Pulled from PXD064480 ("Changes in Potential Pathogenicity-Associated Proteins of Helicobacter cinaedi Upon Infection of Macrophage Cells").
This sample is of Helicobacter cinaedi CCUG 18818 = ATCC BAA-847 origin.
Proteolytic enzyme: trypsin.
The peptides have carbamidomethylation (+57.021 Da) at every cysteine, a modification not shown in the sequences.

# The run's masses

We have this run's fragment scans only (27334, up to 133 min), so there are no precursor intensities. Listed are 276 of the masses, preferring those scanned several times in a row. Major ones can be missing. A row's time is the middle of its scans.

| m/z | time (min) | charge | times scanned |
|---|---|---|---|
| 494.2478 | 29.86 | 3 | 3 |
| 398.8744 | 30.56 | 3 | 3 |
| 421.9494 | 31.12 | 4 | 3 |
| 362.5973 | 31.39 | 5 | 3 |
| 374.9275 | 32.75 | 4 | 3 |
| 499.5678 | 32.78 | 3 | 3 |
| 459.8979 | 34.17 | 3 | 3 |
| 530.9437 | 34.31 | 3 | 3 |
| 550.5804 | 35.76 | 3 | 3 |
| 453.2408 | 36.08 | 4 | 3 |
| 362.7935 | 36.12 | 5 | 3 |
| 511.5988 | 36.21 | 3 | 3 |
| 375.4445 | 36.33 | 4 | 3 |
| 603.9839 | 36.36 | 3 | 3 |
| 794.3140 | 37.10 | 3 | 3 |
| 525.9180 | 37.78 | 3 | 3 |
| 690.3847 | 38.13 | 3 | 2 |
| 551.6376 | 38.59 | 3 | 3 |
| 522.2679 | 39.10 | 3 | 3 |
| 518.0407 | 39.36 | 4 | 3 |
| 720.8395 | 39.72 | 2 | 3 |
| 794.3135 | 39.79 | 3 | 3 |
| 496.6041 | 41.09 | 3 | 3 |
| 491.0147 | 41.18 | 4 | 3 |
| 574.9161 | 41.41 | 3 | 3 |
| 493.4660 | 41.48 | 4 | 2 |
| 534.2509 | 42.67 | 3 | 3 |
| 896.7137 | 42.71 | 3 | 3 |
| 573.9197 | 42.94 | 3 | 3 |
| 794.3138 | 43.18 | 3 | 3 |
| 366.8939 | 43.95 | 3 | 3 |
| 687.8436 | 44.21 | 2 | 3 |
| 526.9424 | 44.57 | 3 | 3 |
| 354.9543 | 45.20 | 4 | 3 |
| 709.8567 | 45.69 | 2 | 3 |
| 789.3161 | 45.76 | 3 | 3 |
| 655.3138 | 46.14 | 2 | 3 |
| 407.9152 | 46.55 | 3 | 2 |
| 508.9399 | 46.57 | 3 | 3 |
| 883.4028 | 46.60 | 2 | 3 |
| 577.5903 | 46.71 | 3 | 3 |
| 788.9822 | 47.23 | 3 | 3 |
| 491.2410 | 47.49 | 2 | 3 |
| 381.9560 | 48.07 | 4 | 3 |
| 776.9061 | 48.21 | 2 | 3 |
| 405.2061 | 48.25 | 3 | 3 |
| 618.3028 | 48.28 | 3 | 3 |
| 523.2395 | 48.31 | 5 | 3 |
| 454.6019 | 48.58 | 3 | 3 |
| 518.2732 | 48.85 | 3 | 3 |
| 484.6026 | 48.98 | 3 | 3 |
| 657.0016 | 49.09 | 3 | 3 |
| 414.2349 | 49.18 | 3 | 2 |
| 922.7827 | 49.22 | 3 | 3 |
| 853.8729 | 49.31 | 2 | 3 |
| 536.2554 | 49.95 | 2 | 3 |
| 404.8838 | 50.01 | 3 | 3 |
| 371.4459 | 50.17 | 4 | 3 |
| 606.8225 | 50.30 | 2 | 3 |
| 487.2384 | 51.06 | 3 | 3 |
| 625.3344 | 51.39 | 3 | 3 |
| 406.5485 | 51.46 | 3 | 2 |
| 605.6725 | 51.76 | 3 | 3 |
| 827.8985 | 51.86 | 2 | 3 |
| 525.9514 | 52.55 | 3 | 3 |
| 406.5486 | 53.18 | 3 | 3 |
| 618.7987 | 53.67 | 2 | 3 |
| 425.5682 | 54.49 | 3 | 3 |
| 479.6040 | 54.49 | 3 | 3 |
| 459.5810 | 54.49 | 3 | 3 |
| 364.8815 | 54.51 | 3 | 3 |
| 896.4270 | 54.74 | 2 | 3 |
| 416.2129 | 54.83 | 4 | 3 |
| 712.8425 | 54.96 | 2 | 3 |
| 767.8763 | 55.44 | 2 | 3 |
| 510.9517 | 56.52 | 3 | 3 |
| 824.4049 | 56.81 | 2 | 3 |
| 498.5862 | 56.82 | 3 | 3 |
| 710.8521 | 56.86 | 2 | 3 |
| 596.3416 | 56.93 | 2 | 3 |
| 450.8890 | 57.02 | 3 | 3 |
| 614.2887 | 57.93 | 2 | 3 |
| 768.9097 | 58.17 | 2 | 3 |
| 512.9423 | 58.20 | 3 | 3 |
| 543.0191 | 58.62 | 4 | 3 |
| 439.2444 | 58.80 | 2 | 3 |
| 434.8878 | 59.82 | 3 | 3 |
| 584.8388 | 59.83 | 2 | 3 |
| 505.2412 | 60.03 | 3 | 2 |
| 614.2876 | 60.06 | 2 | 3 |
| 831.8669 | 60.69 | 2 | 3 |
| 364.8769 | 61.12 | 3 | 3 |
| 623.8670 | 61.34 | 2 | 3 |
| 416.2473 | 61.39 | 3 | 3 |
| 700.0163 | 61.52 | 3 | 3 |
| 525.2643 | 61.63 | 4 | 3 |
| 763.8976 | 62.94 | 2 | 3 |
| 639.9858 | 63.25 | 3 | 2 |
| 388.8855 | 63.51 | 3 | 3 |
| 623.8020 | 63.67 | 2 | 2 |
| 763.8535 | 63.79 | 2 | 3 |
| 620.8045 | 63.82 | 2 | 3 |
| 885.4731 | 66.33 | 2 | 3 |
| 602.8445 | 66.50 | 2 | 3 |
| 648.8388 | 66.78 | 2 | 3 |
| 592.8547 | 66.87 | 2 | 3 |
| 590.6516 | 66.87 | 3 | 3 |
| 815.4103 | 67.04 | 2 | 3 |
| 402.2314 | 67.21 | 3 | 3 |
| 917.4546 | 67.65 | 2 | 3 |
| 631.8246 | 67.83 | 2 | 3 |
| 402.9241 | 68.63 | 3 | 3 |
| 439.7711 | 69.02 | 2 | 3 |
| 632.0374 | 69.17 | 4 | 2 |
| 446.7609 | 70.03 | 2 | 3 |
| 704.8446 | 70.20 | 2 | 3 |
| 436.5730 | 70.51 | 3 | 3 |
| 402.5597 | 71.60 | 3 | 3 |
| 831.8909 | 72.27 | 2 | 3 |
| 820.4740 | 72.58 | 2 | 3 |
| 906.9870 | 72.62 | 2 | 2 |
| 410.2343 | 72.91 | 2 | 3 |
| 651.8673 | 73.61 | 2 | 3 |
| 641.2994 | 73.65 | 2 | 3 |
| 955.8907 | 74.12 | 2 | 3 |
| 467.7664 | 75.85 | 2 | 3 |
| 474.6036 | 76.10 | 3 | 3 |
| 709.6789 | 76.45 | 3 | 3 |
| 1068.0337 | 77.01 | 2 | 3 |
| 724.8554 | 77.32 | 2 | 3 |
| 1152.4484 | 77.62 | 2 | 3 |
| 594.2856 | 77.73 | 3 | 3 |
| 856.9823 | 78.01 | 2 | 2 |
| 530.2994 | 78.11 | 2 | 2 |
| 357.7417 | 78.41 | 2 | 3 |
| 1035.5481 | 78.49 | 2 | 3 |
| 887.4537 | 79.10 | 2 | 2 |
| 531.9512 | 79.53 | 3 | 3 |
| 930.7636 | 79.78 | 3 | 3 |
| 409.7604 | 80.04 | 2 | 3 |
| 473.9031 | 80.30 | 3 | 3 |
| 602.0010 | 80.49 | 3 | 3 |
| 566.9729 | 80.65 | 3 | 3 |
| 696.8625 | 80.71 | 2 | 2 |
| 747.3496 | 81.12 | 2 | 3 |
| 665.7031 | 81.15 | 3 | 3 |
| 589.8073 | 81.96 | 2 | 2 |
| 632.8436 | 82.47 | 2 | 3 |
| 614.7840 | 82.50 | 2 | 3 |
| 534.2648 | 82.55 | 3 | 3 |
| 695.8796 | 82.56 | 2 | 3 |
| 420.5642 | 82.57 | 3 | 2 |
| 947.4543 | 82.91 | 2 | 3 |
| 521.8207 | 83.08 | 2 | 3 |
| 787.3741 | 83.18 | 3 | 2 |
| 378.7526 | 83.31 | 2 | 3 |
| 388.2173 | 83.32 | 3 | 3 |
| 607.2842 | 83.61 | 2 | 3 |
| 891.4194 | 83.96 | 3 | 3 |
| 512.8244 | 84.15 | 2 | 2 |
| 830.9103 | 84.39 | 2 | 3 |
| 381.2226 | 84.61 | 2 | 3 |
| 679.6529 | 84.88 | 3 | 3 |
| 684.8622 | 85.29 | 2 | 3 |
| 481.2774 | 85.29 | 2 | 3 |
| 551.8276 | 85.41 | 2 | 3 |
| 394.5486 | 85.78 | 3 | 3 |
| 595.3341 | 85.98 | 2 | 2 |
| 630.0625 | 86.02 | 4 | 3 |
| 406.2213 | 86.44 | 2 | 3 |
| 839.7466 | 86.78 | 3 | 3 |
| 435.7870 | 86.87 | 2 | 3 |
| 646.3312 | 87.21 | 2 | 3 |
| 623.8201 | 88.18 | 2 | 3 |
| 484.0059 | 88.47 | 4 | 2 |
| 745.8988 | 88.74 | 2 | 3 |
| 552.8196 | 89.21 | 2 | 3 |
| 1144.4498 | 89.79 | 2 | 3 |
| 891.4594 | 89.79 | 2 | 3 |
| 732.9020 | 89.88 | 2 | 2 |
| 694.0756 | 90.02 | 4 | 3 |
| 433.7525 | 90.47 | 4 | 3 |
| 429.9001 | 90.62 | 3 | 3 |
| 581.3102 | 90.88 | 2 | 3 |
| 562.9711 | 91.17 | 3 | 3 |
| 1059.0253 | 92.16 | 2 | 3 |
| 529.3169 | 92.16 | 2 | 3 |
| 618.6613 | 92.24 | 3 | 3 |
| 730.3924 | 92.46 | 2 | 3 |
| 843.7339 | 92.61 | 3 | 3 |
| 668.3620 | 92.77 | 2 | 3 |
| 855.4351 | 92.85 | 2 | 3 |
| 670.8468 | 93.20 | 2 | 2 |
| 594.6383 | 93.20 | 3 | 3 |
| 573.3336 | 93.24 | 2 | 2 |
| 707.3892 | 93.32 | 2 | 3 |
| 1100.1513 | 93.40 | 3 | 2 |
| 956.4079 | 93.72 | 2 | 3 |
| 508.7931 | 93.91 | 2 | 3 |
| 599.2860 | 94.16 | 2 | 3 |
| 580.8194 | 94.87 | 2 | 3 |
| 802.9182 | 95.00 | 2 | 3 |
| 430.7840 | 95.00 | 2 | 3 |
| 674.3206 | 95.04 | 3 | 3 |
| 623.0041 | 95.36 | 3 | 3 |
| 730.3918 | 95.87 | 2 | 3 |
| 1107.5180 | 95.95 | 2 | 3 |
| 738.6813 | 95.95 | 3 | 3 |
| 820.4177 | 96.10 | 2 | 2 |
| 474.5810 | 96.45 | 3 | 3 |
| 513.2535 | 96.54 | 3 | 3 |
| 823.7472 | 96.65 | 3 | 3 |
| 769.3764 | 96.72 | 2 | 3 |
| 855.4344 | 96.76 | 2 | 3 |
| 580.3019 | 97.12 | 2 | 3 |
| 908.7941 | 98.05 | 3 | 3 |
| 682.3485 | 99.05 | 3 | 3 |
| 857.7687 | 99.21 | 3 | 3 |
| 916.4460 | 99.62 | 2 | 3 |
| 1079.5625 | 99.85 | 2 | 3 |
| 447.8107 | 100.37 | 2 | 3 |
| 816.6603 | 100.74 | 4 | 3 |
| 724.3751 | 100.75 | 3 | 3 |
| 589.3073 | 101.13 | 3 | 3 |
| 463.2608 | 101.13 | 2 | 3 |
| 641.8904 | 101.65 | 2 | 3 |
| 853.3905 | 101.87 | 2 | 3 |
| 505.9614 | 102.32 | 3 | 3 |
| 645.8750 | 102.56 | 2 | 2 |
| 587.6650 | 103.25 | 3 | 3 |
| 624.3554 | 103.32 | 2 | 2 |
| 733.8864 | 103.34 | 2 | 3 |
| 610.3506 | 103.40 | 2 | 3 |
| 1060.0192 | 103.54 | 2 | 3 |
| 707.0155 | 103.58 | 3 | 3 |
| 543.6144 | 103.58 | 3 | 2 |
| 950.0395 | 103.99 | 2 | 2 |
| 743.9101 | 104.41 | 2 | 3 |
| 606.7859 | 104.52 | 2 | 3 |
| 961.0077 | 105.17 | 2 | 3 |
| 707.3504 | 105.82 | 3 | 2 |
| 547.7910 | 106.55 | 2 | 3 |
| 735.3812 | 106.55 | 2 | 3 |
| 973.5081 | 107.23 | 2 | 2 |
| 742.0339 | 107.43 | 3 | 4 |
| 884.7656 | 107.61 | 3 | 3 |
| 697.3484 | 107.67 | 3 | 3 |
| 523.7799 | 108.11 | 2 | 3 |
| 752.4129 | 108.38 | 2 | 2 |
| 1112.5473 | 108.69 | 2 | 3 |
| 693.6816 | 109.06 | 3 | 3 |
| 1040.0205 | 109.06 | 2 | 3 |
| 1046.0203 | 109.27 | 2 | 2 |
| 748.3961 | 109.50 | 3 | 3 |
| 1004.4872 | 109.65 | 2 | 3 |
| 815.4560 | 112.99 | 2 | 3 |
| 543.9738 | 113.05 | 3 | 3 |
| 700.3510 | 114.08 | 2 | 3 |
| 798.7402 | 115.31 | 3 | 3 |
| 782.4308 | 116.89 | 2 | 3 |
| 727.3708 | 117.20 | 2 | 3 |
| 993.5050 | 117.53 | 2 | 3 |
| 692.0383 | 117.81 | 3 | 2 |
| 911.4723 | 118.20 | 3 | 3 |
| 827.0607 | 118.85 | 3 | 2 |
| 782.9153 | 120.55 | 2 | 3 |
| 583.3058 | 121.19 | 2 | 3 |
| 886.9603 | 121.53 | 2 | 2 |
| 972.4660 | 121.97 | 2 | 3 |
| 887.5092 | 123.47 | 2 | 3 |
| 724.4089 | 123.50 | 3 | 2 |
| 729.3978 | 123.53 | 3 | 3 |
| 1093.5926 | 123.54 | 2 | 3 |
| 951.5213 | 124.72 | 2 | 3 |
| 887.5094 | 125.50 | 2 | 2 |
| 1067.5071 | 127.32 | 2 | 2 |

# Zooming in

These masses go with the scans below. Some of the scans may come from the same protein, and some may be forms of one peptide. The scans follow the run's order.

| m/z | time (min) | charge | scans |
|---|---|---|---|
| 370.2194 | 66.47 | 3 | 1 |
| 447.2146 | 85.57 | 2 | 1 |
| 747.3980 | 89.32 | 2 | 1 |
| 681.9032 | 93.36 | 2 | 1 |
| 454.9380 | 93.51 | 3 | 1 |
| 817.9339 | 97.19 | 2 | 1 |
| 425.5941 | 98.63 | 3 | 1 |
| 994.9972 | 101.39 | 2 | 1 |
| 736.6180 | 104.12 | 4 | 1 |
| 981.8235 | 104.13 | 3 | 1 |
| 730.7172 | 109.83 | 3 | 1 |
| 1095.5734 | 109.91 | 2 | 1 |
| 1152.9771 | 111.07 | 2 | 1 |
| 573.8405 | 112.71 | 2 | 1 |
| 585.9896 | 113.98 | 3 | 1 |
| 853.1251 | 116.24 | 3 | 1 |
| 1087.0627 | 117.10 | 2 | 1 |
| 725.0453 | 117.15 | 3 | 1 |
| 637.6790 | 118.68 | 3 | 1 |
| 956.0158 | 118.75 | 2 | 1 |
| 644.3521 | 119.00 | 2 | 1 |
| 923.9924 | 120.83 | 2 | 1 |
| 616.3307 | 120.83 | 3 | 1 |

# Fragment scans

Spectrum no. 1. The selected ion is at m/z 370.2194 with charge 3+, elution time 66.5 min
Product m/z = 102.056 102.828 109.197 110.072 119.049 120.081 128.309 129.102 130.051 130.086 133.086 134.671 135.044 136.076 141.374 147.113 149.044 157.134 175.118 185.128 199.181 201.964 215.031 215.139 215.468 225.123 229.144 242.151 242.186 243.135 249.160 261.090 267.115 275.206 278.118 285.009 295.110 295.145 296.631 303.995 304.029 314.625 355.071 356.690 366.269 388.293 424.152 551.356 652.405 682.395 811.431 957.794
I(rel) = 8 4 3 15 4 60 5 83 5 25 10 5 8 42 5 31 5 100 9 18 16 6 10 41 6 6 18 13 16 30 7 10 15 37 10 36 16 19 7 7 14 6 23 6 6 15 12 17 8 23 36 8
Matches:
1. AIIEMYIKK	confident
Source protein: Phosphoenolpyruvate carboxylase (ppc, A0AAI8QHA9)
Peak identities:
147.11 y1
275.21 y2
388.29 y3
551.36 y4
682.40 y5
811.43 y6
185.13 b2
129.10 y1-18
130.09 y1-17
157.13 a2
424.15 int EMY
102.06 Imm-E
136.08 Imm-Y

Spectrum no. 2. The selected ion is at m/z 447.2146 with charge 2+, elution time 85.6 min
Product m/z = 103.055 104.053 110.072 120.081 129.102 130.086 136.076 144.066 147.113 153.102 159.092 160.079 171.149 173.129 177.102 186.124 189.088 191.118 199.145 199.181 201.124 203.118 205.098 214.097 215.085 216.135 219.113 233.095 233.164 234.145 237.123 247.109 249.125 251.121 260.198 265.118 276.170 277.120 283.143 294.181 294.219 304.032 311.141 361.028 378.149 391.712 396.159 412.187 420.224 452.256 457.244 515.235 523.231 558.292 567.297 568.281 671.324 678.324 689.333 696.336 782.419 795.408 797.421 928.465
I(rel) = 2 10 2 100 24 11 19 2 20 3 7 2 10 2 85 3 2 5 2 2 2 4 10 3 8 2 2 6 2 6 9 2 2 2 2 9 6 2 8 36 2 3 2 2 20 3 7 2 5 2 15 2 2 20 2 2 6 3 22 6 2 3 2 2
Matches:
1. GFMTYFK	confident
Source protein: Phosphoenolpyruvate carboxylase (ppc, A0AAI8QHA9)
Peak identities:
147.11 y1
294.18 y2
457.24 y3
558.29 y4
689.33 y5
205.10 b2
129.10 y1-18
130.09 y1-17
276.17 y2-18
671.32 y5-18
177.10 a2
215.09 int MT-18
233.10 int MT
237.12 int TY-28
247.11 int TY-18
265.12 int TY
283.14 int YF-28
311.14 int YF
378.15 int MTY-18
396.16 int MTY
412.19 int TYF
104.05 Imm-M
120.08 Imm-F
136.08 Imm-Y

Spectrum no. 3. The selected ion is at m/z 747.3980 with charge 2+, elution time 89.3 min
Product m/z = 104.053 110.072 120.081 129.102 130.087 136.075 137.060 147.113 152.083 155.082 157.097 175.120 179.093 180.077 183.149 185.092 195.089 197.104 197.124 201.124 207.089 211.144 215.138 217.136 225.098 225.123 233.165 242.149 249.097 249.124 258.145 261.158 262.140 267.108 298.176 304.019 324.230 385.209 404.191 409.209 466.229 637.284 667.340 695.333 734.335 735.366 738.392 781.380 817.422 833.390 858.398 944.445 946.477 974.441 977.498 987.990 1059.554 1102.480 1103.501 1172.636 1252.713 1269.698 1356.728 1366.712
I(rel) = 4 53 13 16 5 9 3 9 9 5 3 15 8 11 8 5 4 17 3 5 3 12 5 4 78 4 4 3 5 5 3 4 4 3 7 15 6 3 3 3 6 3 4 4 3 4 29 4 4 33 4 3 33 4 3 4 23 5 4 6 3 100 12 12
Matches:
1. HSPIILGSWVGGDR	confident
Source protein: Phosphoenolpyruvate carboxylase (ppc, A0AAI8QHA9)
Peak identities:
175.12 y1
404.19 y4
833.39 y8
946.48 y9
1059.55 y10
1172.64 y11
1269.70 y12
1356.73 y13
225.10 b2
207.09 b2-18
197.10 a2
738.39 parent-18^2
129.10 int VG-28
157.10 int VG
183.15 int PI-28
185.09 int SP
211.14 int PI
258.15 int LGS
298.18 int SPI
324.23 int PII
110.07 Imm-H

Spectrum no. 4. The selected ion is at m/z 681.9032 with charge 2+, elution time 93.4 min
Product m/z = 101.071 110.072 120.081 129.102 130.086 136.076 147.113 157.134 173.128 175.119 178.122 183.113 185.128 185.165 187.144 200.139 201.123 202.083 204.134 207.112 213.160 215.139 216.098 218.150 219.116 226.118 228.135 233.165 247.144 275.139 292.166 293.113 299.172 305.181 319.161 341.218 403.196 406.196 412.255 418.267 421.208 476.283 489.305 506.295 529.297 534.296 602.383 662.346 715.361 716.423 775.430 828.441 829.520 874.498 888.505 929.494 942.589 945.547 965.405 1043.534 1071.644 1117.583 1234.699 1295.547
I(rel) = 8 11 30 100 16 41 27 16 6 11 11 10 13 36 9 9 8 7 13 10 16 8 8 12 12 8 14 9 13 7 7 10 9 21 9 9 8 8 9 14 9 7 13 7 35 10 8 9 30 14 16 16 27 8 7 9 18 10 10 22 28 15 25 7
Matches:
1. KYEILNLALSAK	confident
Source protein: Phosphoenolpyruvate carboxylase (ppc, A0AAI8QHA9)
Peak identities:
147.11 y1
218.15 y2
305.18 y3
418.27 y4
489.31 y5
602.38 y6
716.42 y7
829.52 y8
942.59 y9
1071.64 y10
1234.70 y11
292.17 b2
421.21 b3
534.30 b4
874.50 b7
945.55 b8
129.10 y1-18
130.09 y1-17
200.14 y2-18
201.12 y2-17
275.14 b2-17
403.20 b3-18
506.30 a4
299.17 int NLA
341.22 int ILN
406.20 int YEI
412.26 int LNLA
136.08 Imm-Y

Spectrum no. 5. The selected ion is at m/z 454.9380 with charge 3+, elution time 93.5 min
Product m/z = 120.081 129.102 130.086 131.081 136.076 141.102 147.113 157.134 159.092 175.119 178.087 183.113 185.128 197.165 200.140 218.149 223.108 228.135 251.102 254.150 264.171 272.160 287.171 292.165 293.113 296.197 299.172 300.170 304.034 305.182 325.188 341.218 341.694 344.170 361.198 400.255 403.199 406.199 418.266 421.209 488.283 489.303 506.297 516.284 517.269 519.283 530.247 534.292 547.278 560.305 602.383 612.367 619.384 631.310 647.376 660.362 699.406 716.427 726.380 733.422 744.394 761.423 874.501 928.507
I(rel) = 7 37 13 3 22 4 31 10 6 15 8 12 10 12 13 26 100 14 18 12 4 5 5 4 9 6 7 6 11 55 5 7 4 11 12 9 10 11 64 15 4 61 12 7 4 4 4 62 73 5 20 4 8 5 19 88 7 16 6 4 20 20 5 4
The same neutral mass as scan 4, in a different charge state and at about the same time. Shared peaks include that scan's b7, y1, y2, y3, y4, y5, y6 and y7.
Matches:
1. KYEILNLALSAK	confident
Source protein: Phosphoenolpyruvate carboxylase (ppc, A0AAI8QHA9)
Peak identities:
147.11 y1
218.15 y2
305.18 y3
418.27 y4
489.30 y5
602.38 y6
716.43 y7
292.17 b2
421.21 b3
534.29 b4
647.38 b5
761.42 b6
874.50 b7
129.10 y1-18
130.09 y1-17
200.14 y2-18
287.17 y3-18
400.26 y4-18
699.41 y7-17
403.20 b3-18
516.28 b4-18
517.27 b4-17
744.39 b6-17
928.51 b8-17
264.17 a2
506.30 a4
619.38 a5
733.42 a6
157.13 int LA-28
185.13 int LA
228.14 int LN
254.15 int ALS-18
272.16 int ALS
293.11 int YE
299.17 int NLA
341.22 int ILN
406.20 int YEI
519.28 int YEIL
136.08 Imm-Y

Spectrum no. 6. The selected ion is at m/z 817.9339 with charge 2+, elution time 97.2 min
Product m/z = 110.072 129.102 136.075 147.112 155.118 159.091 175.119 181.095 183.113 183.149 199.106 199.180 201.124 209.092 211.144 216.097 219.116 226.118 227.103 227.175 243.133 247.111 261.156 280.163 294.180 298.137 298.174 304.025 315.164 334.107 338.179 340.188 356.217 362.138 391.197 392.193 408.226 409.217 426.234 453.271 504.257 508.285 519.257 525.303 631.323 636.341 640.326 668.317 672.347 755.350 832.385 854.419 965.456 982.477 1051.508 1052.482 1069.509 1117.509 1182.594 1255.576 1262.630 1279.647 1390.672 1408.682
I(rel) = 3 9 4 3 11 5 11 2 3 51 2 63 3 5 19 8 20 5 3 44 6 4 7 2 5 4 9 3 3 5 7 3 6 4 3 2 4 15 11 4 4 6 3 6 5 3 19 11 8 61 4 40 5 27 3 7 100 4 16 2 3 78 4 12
Matches:
1. LLEPISQVSCVAYR	confident
Source protein: Phosphoenolpyruvate carboxylase (ppc, A0AAI8QHA9)
Peak identities:
175.12 y1
338.18 y2
409.22 y3
508.29 y4
668.32 y5
755.35 y6
854.42 y7
982.48 y8
1069.51 y9
1182.59 y10
1279.65 y11
640.33 y11^2
1408.68 y12
227.18 b2
356.22 b3
453.27 b4
392.19 y3-17
965.46 y8-17
1052.48 y9-17
1262.63 y11-17
631.32 y11-18^2
1390.67 y12-18
199.18 a2
183.11 int IS-18
183.15 int PI-28
199.11 int EP-28
201.12 int IS
209.09 int EP-18
211.14 int PI
216.10 int SQ
227.10 int EP
243.13 int LE
280.16 int PIS-18
298.17 int PIS
315.16 int SQV
340.19 int LEP
426.23 int PISQ
525.30 int PISQV
136.08 Imm-Y

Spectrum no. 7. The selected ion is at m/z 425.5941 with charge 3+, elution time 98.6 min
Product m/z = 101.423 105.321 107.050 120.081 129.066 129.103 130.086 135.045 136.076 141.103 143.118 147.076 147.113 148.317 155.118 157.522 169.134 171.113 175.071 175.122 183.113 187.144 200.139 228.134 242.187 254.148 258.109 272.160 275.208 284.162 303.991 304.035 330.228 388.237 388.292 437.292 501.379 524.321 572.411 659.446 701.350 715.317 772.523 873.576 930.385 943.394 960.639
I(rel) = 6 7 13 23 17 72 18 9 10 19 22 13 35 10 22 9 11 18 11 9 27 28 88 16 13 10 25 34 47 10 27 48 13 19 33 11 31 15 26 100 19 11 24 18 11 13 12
Matches:
1. NLSSTISALLKK	confident
Source protein: Phosphoenolpyruvate carboxylase (ppc, A0AAI8QHA9)
Peak identities:
147.11 y1
275.21 y2
388.29 y3
501.38 y4
572.41 y5
659.45 y6
330.23 y6^2
772.52 y7
873.58 y8
437.29 y8^2
524.32 y10^2
228.13 b2
129.10 y1-18
130.09 y1-17
200.14 a2
147.08 int SS-28
175.07 int SS
242.19 int LK
254.15 int ISA-18
272.16 int ISA

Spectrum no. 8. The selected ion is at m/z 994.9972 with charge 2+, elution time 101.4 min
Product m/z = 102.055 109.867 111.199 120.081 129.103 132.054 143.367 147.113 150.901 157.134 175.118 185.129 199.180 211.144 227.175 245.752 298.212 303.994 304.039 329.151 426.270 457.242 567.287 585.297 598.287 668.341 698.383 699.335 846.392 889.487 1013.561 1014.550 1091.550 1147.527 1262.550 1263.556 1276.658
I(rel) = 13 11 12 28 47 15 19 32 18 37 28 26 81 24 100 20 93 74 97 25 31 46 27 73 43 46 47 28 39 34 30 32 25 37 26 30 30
Matches:
1. LIAINTTDSVDFTYSNSK	probable
Source protein: Phosphoenolpyruvate carboxylase (ppc, A0AAI8QHA9)
Peak identities:
147.11 y1
598.29 y5
699.34 y6
846.39 y7
1147.53 y10
1262.55 y11
227.18 b2
298.21 b3
129.10 y1-18
199.18 a2
120.08 Imm-F
1263.56 y11 M+1

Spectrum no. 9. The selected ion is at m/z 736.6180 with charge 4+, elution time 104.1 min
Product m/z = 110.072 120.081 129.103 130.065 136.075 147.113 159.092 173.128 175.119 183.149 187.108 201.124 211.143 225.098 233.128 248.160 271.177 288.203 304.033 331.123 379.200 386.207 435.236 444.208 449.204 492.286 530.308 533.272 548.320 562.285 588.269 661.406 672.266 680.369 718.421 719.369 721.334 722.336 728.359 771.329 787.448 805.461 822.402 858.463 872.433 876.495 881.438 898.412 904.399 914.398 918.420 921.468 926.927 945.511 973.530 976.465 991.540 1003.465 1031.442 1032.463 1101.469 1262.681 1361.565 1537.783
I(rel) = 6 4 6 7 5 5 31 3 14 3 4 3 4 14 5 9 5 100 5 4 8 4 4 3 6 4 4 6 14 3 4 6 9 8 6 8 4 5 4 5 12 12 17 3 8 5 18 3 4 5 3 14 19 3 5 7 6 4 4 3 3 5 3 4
Matches:
1. HSPIILGSWVGGDRDGNPYVSNEIMTK selected as M+1	confident
Source protein: Phosphoenolpyruvate carboxylase (ppc, A0AAI8QHA9)
Peak identities:
147.11 y1
248.16 y2
379.20 y3
492.29 y4
822.40 y7
921.47 y8
898.41 y16^2
926.93 y17^2
976.47 y18^2
225.10 b2
435.24 b4
548.32 b5
661.41 b6
718.42 b7
805.46 b8
991.54 b9
881.44 b17^2
129.10 y1-18
918.42 y17-17^2
530.31 b5-18
787.45 b8-18
973.53 b9-18
872.43 b17-18^2
183.15 int PI-28
187.11 int VS
211.14 int PI
331.12 int SNE
444.21 int SNEI
110.07 Imm-H
136.08 Imm-Y
159.09 Imm-W

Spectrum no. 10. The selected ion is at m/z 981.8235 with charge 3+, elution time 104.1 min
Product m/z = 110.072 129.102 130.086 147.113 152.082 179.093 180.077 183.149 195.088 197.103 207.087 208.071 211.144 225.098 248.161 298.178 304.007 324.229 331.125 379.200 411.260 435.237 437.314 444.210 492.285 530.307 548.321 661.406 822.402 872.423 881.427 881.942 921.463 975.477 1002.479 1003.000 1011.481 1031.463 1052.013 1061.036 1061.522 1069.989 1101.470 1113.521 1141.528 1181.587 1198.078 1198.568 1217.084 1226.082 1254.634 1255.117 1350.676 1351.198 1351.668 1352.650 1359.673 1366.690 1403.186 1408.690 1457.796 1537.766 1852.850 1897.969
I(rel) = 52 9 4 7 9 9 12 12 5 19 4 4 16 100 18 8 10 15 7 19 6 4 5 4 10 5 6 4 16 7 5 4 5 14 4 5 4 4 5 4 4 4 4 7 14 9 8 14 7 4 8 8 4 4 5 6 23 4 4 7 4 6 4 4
Matches:
1. HSPIILGSWVGGDRDGNPYVSNEIMTK selected as M+1	confident
Source protein: Phosphoenolpyruvate carboxylase (ppc, A0AAI8QHA9)
Peak identities:
147.11 y1
248.16 y2
379.20 y3
492.29 y4
822.40 y7
921.46 y8
1181.59 y10
1352.65 y12
1852.85 y17
1141.53 y21^2
1198.08 y22^2
1254.63 y23^2
1359.67 y25^2
1403.19 y26^2
225.10 b2
435.24 b4
548.32 b5
661.41 b6
881.43 b17^2
1011.48 b19^2
1061.04 b20^2
1226.08 b23^2
129.10 y1-18
130.09 y1-17
1350.68 y25-18^2
207.09 b2-18
530.31 b5-18
872.42 b17-18^2
1002.48 b19-18^2
1003.00 b19-17^2
1052.01 b20-18^2
1217.08 b23-18^2
197.10 a2
975.48 parent-18^3
183.15 int PI-28
211.14 int PI
298.18 int SPI
324.23 int PII
331.13 int SNE
411.26 int SPII
437.31 int PIIL
444.21 int SNEI
110.07 Imm-H

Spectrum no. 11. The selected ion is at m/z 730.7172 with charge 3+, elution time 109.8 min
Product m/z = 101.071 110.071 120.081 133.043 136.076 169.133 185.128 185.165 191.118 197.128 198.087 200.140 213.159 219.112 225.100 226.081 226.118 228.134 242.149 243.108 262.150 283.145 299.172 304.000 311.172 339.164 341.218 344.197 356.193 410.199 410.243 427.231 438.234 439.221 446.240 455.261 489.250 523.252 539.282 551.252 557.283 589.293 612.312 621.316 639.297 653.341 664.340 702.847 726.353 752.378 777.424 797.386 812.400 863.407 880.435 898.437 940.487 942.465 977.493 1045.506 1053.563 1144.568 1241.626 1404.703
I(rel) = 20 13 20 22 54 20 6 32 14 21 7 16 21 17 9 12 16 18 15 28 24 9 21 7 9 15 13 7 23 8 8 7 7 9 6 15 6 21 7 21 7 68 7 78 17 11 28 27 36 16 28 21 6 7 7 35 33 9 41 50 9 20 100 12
Matches:
1. VLQNIAFYPVFTAHPTESR	confident
Source protein: Phosphoenolpyruvate carboxylase (ppc, A0AAI8QHA9)
Peak identities:
262.15 y2
589.29 y5
726.35 y6
797.39 y7
898.44 y8
1045.51 y9
523.25 y9^2
1144.57 y10
1241.63 y11
621.32 y11^2
702.85 y12^2
213.16 b2
341.22 b3
455.26 b4
612.31 y11-18^2
438.23 b4-17
185.17 a2
169.13 int PV-28
185.13 int IA
191.12 int AF-28
197.13 int PV
200.14 int NI-28
219.11 int AF
228.13 int NI
242.15 int LQ
243.11 int QN
299.17 int NIA
344.20 int PVF
356.19 int LQN
427.23 int QNIA
446.24 int NIAF
653.34 int PVFTAH
101.07 Imm-Q
110.07 Imm-H
120.08 Imm-F
136.08 Imm-Y

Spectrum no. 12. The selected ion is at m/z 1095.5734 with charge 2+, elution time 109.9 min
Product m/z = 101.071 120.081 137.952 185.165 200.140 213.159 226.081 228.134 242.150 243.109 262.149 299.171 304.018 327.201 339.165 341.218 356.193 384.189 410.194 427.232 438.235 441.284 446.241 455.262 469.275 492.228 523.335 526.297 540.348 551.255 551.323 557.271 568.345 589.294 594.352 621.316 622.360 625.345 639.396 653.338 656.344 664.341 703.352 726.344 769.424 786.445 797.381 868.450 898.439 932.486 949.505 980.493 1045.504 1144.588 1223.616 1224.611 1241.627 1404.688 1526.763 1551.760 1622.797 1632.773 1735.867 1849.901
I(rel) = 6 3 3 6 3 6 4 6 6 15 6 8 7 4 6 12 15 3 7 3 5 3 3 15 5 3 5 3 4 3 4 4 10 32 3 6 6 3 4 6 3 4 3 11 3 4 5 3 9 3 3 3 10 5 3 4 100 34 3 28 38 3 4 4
Same neutral mass as scan 11, at another charge and at about the same time. The peaks in common include that scan's y5, y6, y7, y8, y9, y10, y11 and y11^2.
Matches:
1. VLQNIAFYPVFTAHPTESR	confident
Source protein: Phosphoenolpyruvate carboxylase (ppc, A0AAI8QHA9)
Peak identities:
262.15 y2
589.29 y5
726.34 y6
797.38 y7
898.44 y8
1045.50 y9
1144.59 y10
1241.63 y11
621.32 y11^2
1404.69 y12
1551.76 y13
1622.80 y14
1735.87 y15
868.45 y15^2
1849.90 y16
213.16 b2
341.22 b3
455.26 b4
568.35 b5
786.45 b7
949.51 b8
1223.62 y11-18
1224.61 y11-17
980.49 y17-18^2
438.24 b4-17
551.32 b5-17
622.36 b6-17
769.42 b7-17
932.49 b8-17
185.17 a2
540.35 a5
200.14 int NI-28
228.13 int NI
242.15 int LQ
243.11 int QN
299.17 int NIA
356.19 int LQN
427.23 int QNIA
446.24 int NIAF
469.28 int LQNI
653.34 int PVFTAH
101.07 Imm-Q
120.08 Imm-F

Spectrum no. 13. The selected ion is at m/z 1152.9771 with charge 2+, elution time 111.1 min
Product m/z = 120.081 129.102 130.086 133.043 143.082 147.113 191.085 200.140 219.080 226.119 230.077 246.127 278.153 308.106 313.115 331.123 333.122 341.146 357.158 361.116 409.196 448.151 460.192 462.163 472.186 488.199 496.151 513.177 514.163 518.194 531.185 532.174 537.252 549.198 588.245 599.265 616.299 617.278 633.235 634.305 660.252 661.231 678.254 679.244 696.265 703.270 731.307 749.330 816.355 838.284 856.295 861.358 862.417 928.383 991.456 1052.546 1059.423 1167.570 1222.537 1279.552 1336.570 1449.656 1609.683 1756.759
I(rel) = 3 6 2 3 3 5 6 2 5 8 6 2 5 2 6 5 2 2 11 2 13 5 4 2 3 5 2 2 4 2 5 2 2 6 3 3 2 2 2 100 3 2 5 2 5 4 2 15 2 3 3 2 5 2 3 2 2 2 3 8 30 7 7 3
Matches:
1. SMNDTFCIGGACEIDPQMMK	confident
Source protein: Phosphoenolpyruvate carboxylase (ppc, A0AAI8QHA9)
Peak identities:
147.11 y1
278.15 y2
409.20 y3
537.25 y4
634.31 y5
749.33 y6
862.42 y7
991.46 y8
1222.54 y10
1279.55 y11
1336.57 y12
1449.66 y13
1609.68 y14
1756.76 y15
219.08 b2
333.12 b3
448.15 b4
549.20 b5
696.27 b6
856.30 b7
129.10 y1-18
130.09 y1-17
617.28 y5-17
531.19 b5-18
532.17 b5-17
678.25 b6-18
679.24 b6-17
838.28 b7-18
191.09 a2
226.12 int PQ
230.08 int ND
308.11 int FC
313.12 int NDT-18
331.12 int NDT
341.15 int DPQ
357.16 int PQM
361.12 int MND
462.16 int MNDT
472.19 int DPQM
488.20 int PQMM
518.19 int CEID
120.08 Imm-F
133.04 Imm-C(cam)

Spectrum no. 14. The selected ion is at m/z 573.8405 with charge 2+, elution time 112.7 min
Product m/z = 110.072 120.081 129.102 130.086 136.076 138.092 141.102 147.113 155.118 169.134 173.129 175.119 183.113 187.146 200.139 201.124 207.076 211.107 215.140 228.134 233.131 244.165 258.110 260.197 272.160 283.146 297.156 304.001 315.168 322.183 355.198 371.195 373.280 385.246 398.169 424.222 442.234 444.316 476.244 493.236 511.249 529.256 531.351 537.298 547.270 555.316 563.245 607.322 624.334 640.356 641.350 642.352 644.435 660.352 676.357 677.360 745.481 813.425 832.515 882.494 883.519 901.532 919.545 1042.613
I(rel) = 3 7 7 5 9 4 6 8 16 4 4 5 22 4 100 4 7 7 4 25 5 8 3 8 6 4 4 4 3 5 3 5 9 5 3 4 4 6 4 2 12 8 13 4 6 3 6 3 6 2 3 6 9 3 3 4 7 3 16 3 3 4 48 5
Against scan 7, the neutral mass is about 128.09 Da lighter. Shared peaks include that scan's b2 and y1. Moved by the same mass: that scan's y3 to 260.20 (y2 here), y4 to 373.28 (y3 here), y5 to 444.32 (y4 here), y6 to 531.35 (y5 here), y7 to 644.44 (y6 here).
Matches:
1. NLSSTISALLK	confident
Source protein: Phosphoenolpyruvate carboxylase (ppc, A0AAI8QHA9)
Peak identities:
147.11 y1
260.20 y2
373.28 y3
444.32 y4
531.35 y5
644.44 y6
745.48 y7
832.52 y8
919.55 y9
228.13 b2
315.17 b3
129.10 y1-18
130.09 y1-17
901.53 y9-18
211.11 b2-17
297.16 b3-18
200.14 a2
173.13 int LS-28
183.11 int LS-18
187.15 int TI-28
201.12 int LS
215.14 int TI
272.16 int ISA
385.25 int ISAL

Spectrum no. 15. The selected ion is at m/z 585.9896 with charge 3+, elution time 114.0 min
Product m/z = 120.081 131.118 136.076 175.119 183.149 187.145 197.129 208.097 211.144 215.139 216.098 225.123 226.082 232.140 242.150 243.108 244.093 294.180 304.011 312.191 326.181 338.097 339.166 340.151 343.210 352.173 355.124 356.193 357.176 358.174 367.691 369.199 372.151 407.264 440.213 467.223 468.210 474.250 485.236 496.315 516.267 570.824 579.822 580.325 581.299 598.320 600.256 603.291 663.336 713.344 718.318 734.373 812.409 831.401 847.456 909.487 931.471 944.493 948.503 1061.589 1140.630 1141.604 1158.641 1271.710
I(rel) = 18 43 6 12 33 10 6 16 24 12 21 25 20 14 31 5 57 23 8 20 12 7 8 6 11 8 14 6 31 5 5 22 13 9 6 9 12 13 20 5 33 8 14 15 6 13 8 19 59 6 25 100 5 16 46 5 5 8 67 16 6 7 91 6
Matches:
1. LQNELPLTIAFFHGR	confident
Source protein: Phosphoenolpyruvate carboxylase (ppc, A0AAI8QHA9)
Peak identities:
175.12 y1
232.14 y2
369.20 y3
516.27 y4
663.34 y5
734.37 y6
367.69 y6^2
847.46 y7
948.50 y8
1061.59 y9
1158.64 y10
579.82 y10^2
242.15 b2
356.19 b3
485.24 b4
598.32 b5
352.17 y3-17
931.47 y8-17
1140.63 y10-18
1141.60 y10-17
570.82 y10-18^2
225.12 b2-17
339.17 b3-17
467.22 b4-18
468.21 b4-17
183.15 int LP-28
187.15 int LT-28
197.13 int LT-18
211.14 int LP
215.14 int LT
243.11 int QN
294.18 int PLT-18
312.19 int PLT
357.18 int NEL
496.32 int PLTIA
120.08 Imm-F
580.33 y10^2 M+1
Likely also present: NEQIDIVIIDEMPAR/3 at m/z 585.97, with b2 244.09, y3 343.21, b3 372.15, y4 474.25, y5 603.29, b6 713.34, y6 718.32, b7 812.41, y7 831.40

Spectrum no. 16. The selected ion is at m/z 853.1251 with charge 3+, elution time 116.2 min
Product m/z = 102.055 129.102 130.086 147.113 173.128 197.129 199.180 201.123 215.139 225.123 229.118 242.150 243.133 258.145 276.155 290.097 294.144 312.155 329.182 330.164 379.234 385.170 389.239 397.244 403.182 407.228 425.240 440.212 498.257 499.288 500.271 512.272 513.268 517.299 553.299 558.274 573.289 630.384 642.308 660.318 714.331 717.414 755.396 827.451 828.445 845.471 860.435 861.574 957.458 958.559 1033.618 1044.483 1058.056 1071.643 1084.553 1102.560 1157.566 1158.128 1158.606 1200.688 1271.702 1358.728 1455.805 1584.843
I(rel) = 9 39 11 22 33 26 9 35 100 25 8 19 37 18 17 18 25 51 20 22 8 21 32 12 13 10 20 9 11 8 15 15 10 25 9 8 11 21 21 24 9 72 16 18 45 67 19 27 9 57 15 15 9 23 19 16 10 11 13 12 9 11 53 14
Matches:
1. ELSLSSDLKEPSAELLQSLQLEK	confident
Source protein: Phosphoenolpyruvate carboxylase (ppc, A0AAI8QHA9)
Peak identities:
147.11 y1
276.16 y2
389.24 y3
517.30 y4
630.38 y5
717.41 y6
845.47 y7
958.56 y8
1071.64 y9
1200.69 y10
1271.70 y11
1358.73 y12
1455.81 y13
1584.84 y14
1058.06 y19^2
1158.13 y21^2
243.13 b2
330.16 b3
1102.56 b10
129.10 y1-18
130.09 y1-17
258.15 y2-18
499.29 y4-18
500.27 y4-17
827.45 y7-18
828.45 y7-17
225.12 b2-18
312.16 b3-18
425.24 b4-18
512.27 b5-18
714.33 b7-18
1084.55 b10-18
102.06 a1
215.14 a2
173.13 int LS-28
201.12 int LS
229.12 int DL
242.15 int LQ
290.10 int SSD
329.18 int LQS
385.17 int EPSA
403.18 int LSSD
498.26 int PSAEL

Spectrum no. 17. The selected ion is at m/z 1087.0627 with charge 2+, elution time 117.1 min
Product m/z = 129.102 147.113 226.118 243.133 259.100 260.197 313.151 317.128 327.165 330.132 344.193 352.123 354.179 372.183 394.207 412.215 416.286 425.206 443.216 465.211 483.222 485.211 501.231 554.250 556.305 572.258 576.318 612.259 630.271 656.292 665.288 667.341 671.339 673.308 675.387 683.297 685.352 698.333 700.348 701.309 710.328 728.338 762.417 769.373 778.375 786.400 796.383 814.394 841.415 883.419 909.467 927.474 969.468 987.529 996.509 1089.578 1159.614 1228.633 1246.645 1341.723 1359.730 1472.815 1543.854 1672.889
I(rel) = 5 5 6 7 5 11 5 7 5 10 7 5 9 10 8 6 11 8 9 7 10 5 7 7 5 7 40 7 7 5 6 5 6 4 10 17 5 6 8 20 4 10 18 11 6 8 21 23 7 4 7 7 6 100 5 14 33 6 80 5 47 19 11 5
Matches:
1. GGGSLEEALLSATPQSVCGVLK	confident
Source protein: Phosphoenolpyruvate carboxylase (ppc, A0AAI8QHA9)
Peak identities:
147.11 y1
260.20 y2
416.29 y4
576.32 y5
675.39 y6
762.42 y7
987.53 y9
1159.61 y11
1246.65 y12
1359.73 y13
1472.82 y14
1543.85 y15
1672.89 y16
501.23 b6
630.27 b7
701.31 b8
814.39 b9
927.47 b10
129.10 y1-18
1228.63 y12-18
1341.72 y13-18
354.18 b5-18
483.22 b6-18
612.26 b7-18
683.30 b8-18
796.38 b9-18
909.47 b10-18
786.40 a9
226.12 int PQ
243.13 int LE
313.15 int PQS
317.13 int VCG
327.17 int TPQ
330.13 int EEA
443.22 int LEEA

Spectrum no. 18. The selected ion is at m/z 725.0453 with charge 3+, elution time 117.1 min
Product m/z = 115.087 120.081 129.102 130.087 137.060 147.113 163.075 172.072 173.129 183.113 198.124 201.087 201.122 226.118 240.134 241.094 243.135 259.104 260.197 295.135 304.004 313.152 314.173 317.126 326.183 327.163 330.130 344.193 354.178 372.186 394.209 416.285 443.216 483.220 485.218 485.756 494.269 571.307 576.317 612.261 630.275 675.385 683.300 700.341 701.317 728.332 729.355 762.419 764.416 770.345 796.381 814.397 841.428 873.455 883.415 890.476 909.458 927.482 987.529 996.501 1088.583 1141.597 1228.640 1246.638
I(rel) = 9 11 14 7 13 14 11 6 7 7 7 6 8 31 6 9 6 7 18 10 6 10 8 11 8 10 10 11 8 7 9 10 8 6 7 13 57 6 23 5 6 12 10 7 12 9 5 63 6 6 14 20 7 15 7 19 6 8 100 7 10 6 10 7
Same neutral mass as scan 17, at another charge and at about the same time. Recurring here: that scan's y1, y2, y4, y5, y6, y7, y9 and y12.
Matches:
1. GGGSLEEALLSATPQSVCGVLK	confident
Source protein: Phosphoenolpyruvate carboxylase (ppc, A0AAI8QHA9)
Peak identities:
147.11 y1
260.20 y2
416.29 y4
576.32 y5
675.39 y6
762.42 y7
890.48 y8
987.53 y9
494.27 y9^2
1088.58 y10
1246.64 y12
172.07 b3
259.10 b4
372.19 b5
630.28 b7
701.32 b8
814.40 b9
927.48 b10
129.10 y1-18
130.09 y1-17
873.46 y8-17
485.76 y9-17^2
1141.60 y11-18
571.31 y11-18^2
1228.64 y12-18
241.09 b4-18
354.18 b5-18
483.22 b6-18
612.26 b7-18
683.30 b8-18
796.38 b9-18
909.46 b10-18
996.50 b11-18
344.19 a5
173.13 int SL-28
183.11 int SL-18
198.12 int PQ-28
201.09 int EA
201.12 int SL
226.12 int PQ
243.14 int LE
313.15 int PQS
314.17 int EAL
317.13 int VCG
330.13 int EEA
443.22 int LEEA

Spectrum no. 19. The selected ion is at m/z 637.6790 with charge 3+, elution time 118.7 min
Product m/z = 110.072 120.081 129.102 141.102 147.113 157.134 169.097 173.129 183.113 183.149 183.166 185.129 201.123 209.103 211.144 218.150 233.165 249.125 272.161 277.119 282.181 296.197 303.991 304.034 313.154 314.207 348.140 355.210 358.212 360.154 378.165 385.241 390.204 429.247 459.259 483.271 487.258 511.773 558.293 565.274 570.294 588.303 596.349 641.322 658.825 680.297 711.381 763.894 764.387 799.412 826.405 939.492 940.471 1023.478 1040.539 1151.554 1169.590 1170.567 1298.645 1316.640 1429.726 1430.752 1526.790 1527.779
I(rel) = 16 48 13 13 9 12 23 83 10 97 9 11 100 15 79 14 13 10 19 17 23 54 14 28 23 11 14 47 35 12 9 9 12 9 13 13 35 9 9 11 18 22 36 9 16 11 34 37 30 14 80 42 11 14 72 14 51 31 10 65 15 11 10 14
Matches:
1. ISIAPLFETIDDLQHAK	confident
Source protein: Phosphoenolpyruvate carboxylase (ppc, A0AAI8QHA9)
Peak identities:
147.11 y1
218.15 y2
355.21 y3
483.27 y4
596.35 y5
711.38 y6
826.41 y7
939.49 y8
1040.54 y9
1169.59 y10
1316.64 y11
658.83 y11^2
1429.73 y12
1526.79 y13
763.89 y13^2
799.41 y14^2
201.12 b2
314.21 b3
385.24 b4
129.10 y1-18
511.77 y9-18^2
1151.55 y10-18
1298.65 y11-18
183.11 b2-18
296.20 b3-18
173.13 a2
141.10 int AP-28
157.13 int IA-28
169.10 int AP
183.15 int PL-28
185.13 int IA
209.10 int HA
211.14 int PL
249.13 int FE-28
272.16 int SIA
277.12 int FE
282.18 int IAP
358.21 int PLF
360.15 int FET-18
378.17 int FET
390.20 int LFE
429.25 int APLF
487.26 int PLFE
588.30 int PLFET
110.07 Imm-H
120.08 Imm-F

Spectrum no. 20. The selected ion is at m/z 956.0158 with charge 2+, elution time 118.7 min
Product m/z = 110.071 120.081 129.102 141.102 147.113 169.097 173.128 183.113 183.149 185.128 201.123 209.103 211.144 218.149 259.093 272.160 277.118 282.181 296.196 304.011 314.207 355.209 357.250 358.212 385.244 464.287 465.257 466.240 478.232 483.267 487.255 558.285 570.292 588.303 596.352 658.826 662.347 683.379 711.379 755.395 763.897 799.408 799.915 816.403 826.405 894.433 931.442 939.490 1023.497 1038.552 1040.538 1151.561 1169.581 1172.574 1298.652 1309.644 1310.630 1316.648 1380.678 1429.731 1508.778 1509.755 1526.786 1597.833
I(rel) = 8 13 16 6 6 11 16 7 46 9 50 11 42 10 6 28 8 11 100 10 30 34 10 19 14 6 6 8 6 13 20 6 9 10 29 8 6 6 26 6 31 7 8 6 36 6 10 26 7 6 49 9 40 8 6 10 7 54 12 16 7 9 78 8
The same neutral mass as scan 19, in a different charge state and at about the same time. Recurring here: scan 19's y9, y10, y11, y11^2, y12, y13, y13^2 and y14^2.
Matches:
1. ISIAPLFETIDDLQHAK	confident
Source protein: Phosphoenolpyruvate carboxylase (ppc, A0AAI8QHA9)
Peak identities:
147.11 y1
218.15 y2
355.21 y3
483.27 y4
596.35 y5
711.38 y6
826.41 y7
939.49 y8
1040.54 y9
1169.58 y10
1316.65 y11
658.83 y11^2
1429.73 y12
1526.79 y13
763.90 y13^2
1597.83 y14
799.41 y14^2
201.12 b2
314.21 b3
385.24 b4
129.10 y1-18
465.26 y4-18
466.24 y4-17
1151.56 y10-18
1508.78 y13-18
1509.76 y13-17
183.11 b2-18
296.20 b3-18
464.29 b5-18
173.13 a2
357.25 a4
141.10 int AP-28
169.10 int AP
183.15 int PL-28
185.13 int IA
209.10 int HA
211.14 int PL
272.16 int SIA
277.12 int FE
282.18 int IAP
358.21 int PLF
487.26 int PLFE
588.30 int PLFET
110.07 Imm-H
120.08 Imm-F
799.92 y14^2 M+1

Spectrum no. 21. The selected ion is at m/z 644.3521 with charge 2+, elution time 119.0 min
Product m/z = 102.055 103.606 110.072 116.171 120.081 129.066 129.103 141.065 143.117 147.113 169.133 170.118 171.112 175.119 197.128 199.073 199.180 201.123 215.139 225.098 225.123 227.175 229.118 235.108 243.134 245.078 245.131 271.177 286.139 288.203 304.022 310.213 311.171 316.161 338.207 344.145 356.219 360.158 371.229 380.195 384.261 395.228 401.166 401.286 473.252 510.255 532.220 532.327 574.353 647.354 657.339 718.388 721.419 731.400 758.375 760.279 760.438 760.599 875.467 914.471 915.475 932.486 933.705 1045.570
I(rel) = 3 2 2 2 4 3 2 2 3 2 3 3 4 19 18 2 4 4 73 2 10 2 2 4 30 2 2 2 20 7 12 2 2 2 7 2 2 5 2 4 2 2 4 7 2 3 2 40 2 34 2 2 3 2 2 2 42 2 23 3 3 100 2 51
Matches:
1. ELLGDIDMLIR	confident
Source protein: Phosphoenolpyruvate carboxylase (ppc, A0AAI8QHA9)
Peak identities:
175.12 y1
288.20 y2
401.29 y3
532.33 y4
647.35 y5
760.44 y6
875.47 y7
932.49 y8
1045.57 y9
243.13 b2
356.22 b3
271.18 y2-17
384.26 y3-17
914.47 y8-18
225.12 b2-18
338.21 b3-18
395.23 b4-18
510.26 b5-18
102.06 a1
215.14 a2
143.12 int LG-28
171.11 int LG
199.18 int LL-28
201.12 int DI-28
227.18 int LL
229.12 int DI
245.13 int ML
286.14 int LGD
344.15 int DID
360.16 int IDM
401.17 int GDID

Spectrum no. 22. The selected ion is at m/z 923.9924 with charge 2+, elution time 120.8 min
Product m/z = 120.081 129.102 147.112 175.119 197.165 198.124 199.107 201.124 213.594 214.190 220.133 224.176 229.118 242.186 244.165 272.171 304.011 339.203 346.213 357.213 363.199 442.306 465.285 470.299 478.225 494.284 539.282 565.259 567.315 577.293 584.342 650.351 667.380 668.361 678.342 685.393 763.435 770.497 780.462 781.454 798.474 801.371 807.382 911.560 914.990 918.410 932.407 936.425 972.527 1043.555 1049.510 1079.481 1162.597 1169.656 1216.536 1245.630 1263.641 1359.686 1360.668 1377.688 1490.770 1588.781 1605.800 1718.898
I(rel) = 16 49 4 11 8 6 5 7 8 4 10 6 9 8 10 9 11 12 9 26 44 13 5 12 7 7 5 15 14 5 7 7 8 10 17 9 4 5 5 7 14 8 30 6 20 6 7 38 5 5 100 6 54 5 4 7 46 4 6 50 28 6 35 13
Matches:
1. KLDLNTILEELSDSTR	confident
Source protein: Phosphoenolpyruvate carboxylase (ppc, A0AAI8QHA9)
Peak identities:
175.12 y1
363.20 y3
478.23 y4
565.26 y5
678.34 y6
807.38 y7
936.43 y8
1049.51 y9
1162.60 y10
1263.64 y11
1377.69 y12
1490.77 y13
1605.80 y14
1718.90 y15
242.19 b2
357.21 b3
470.30 b4
584.34 b5
685.39 b6
798.47 b7
911.56 b8
1169.66 b10
918.41 y8-18
1245.63 y11-18
1359.69 y12-18
1360.67 y12-17
1588.78 y14-17
224.18 b2-18
339.20 b3-18
567.32 b5-17
667.38 b6-18
668.36 b6-17
780.46 b7-18
781.45 b7-17
214.19 a2
442.31 a4
914.99 parent-18^2
201.12 int LS
229.12 int LD

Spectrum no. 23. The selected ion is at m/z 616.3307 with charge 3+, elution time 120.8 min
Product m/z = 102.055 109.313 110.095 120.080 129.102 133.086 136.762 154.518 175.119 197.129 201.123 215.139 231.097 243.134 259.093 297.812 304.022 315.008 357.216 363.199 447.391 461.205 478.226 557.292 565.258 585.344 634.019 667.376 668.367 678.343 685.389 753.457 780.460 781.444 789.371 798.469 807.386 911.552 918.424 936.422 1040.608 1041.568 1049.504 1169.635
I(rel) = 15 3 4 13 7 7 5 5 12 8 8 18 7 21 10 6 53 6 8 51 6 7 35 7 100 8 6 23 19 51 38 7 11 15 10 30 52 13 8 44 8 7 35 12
The same neutral mass as scan 22, at another charge and at about the same time. Recurring here: scan 22's y1, y3, y4, y5, y6, y7, y8 and y9.
Matches:
1. KLDLNTILEELSDSTR	confident
Source protein: Phosphoenolpyruvate carboxylase (ppc, A0AAI8QHA9)
Peak identities:
175.12 y1
363.20 y3
478.23 y4
565.26 y5
678.34 y6
807.39 y7
936.42 y8
1049.50 y9
357.22 b3
685.39 b6
798.47 b7
911.55 b8
1040.61 b9
1169.64 b10
461.21 y4-17
789.37 y7-18
918.42 y8-18
667.38 b6-18
668.37 b6-17
780.46 b7-18
781.44 b7-17
197.13 int TI-18
201.12 int LS
215.14 int TI
231.10 int EE-28
243.13 int LE
259.09 int EE
102.06 Imm-E

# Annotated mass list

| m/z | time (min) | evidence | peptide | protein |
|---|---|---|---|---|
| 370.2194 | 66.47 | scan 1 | AIIEMYIKK | ppc |
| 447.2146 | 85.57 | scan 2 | GFMTYFK | ppc |
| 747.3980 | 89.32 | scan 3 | HSPIILGSWVGGDR | ppc |
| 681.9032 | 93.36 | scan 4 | KYEILNLALSAK | ppc |
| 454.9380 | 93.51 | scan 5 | KYEILNLALSAK | ppc |
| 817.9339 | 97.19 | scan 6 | LLEPISQVSCVAYR | ppc |
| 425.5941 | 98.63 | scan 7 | NLSSTISALLKK | ppc |
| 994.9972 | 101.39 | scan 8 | LIAINTTDSVDFTYSNSK | ppc |
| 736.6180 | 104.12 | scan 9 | HSPIILGSWVGGDRDGNPYVSNEIMTK selected as M+1 | ppc |
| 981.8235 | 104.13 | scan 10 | HSPIILGSWVGGDRDGNPYVSNEIMTK selected as M+1 | ppc |
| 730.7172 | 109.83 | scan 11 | VLQNIAFYPVFTAHPTESR | ppc |
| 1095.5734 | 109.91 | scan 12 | VLQNIAFYPVFTAHPTESR | ppc |
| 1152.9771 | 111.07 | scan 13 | SMNDTFCIGGACEIDPQMMK | ppc |
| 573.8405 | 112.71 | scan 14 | NLSSTISALLK | ppc |
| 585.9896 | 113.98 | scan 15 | LQNELPLTIAFFHGR | ppc |
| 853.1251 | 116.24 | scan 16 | ELSLSSDLKEPSAELLQSLQLEK | ppc |
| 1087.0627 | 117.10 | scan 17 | GGGSLEEALLSATPQSVCGVLK | ppc |
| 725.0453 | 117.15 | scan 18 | GGGSLEEALLSATPQSVCGVLK | ppc |
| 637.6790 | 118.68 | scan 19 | ISIAPLFETIDDLQHAK | ppc |
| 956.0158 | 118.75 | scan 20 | ISIAPLFETIDDLQHAK | ppc |
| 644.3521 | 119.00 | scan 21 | ELLGDIDMLIR | ppc |
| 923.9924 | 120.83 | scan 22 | KLDLNTILEELSDSTR | ppc |
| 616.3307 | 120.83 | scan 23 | KLDLNTILEELSDSTR | ppc |

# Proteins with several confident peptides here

- Scans 1, 2, 3, 4, 5, 6, 7, 8, 9, 10, 11, 12, 13, 14, 15, 16, 17, 18, 19, 20, 21, 22 and 23: 17 peptides of Phosphoenolpyruvate carboxylase (ppc, A0AAI8QHA9). These scans cover residues 131-149, 235-261, 269-277, 284-306, 337-365, 427-454, 517-533, 588-602, 609-630, 651-696 and 704-710 of its 905 residues.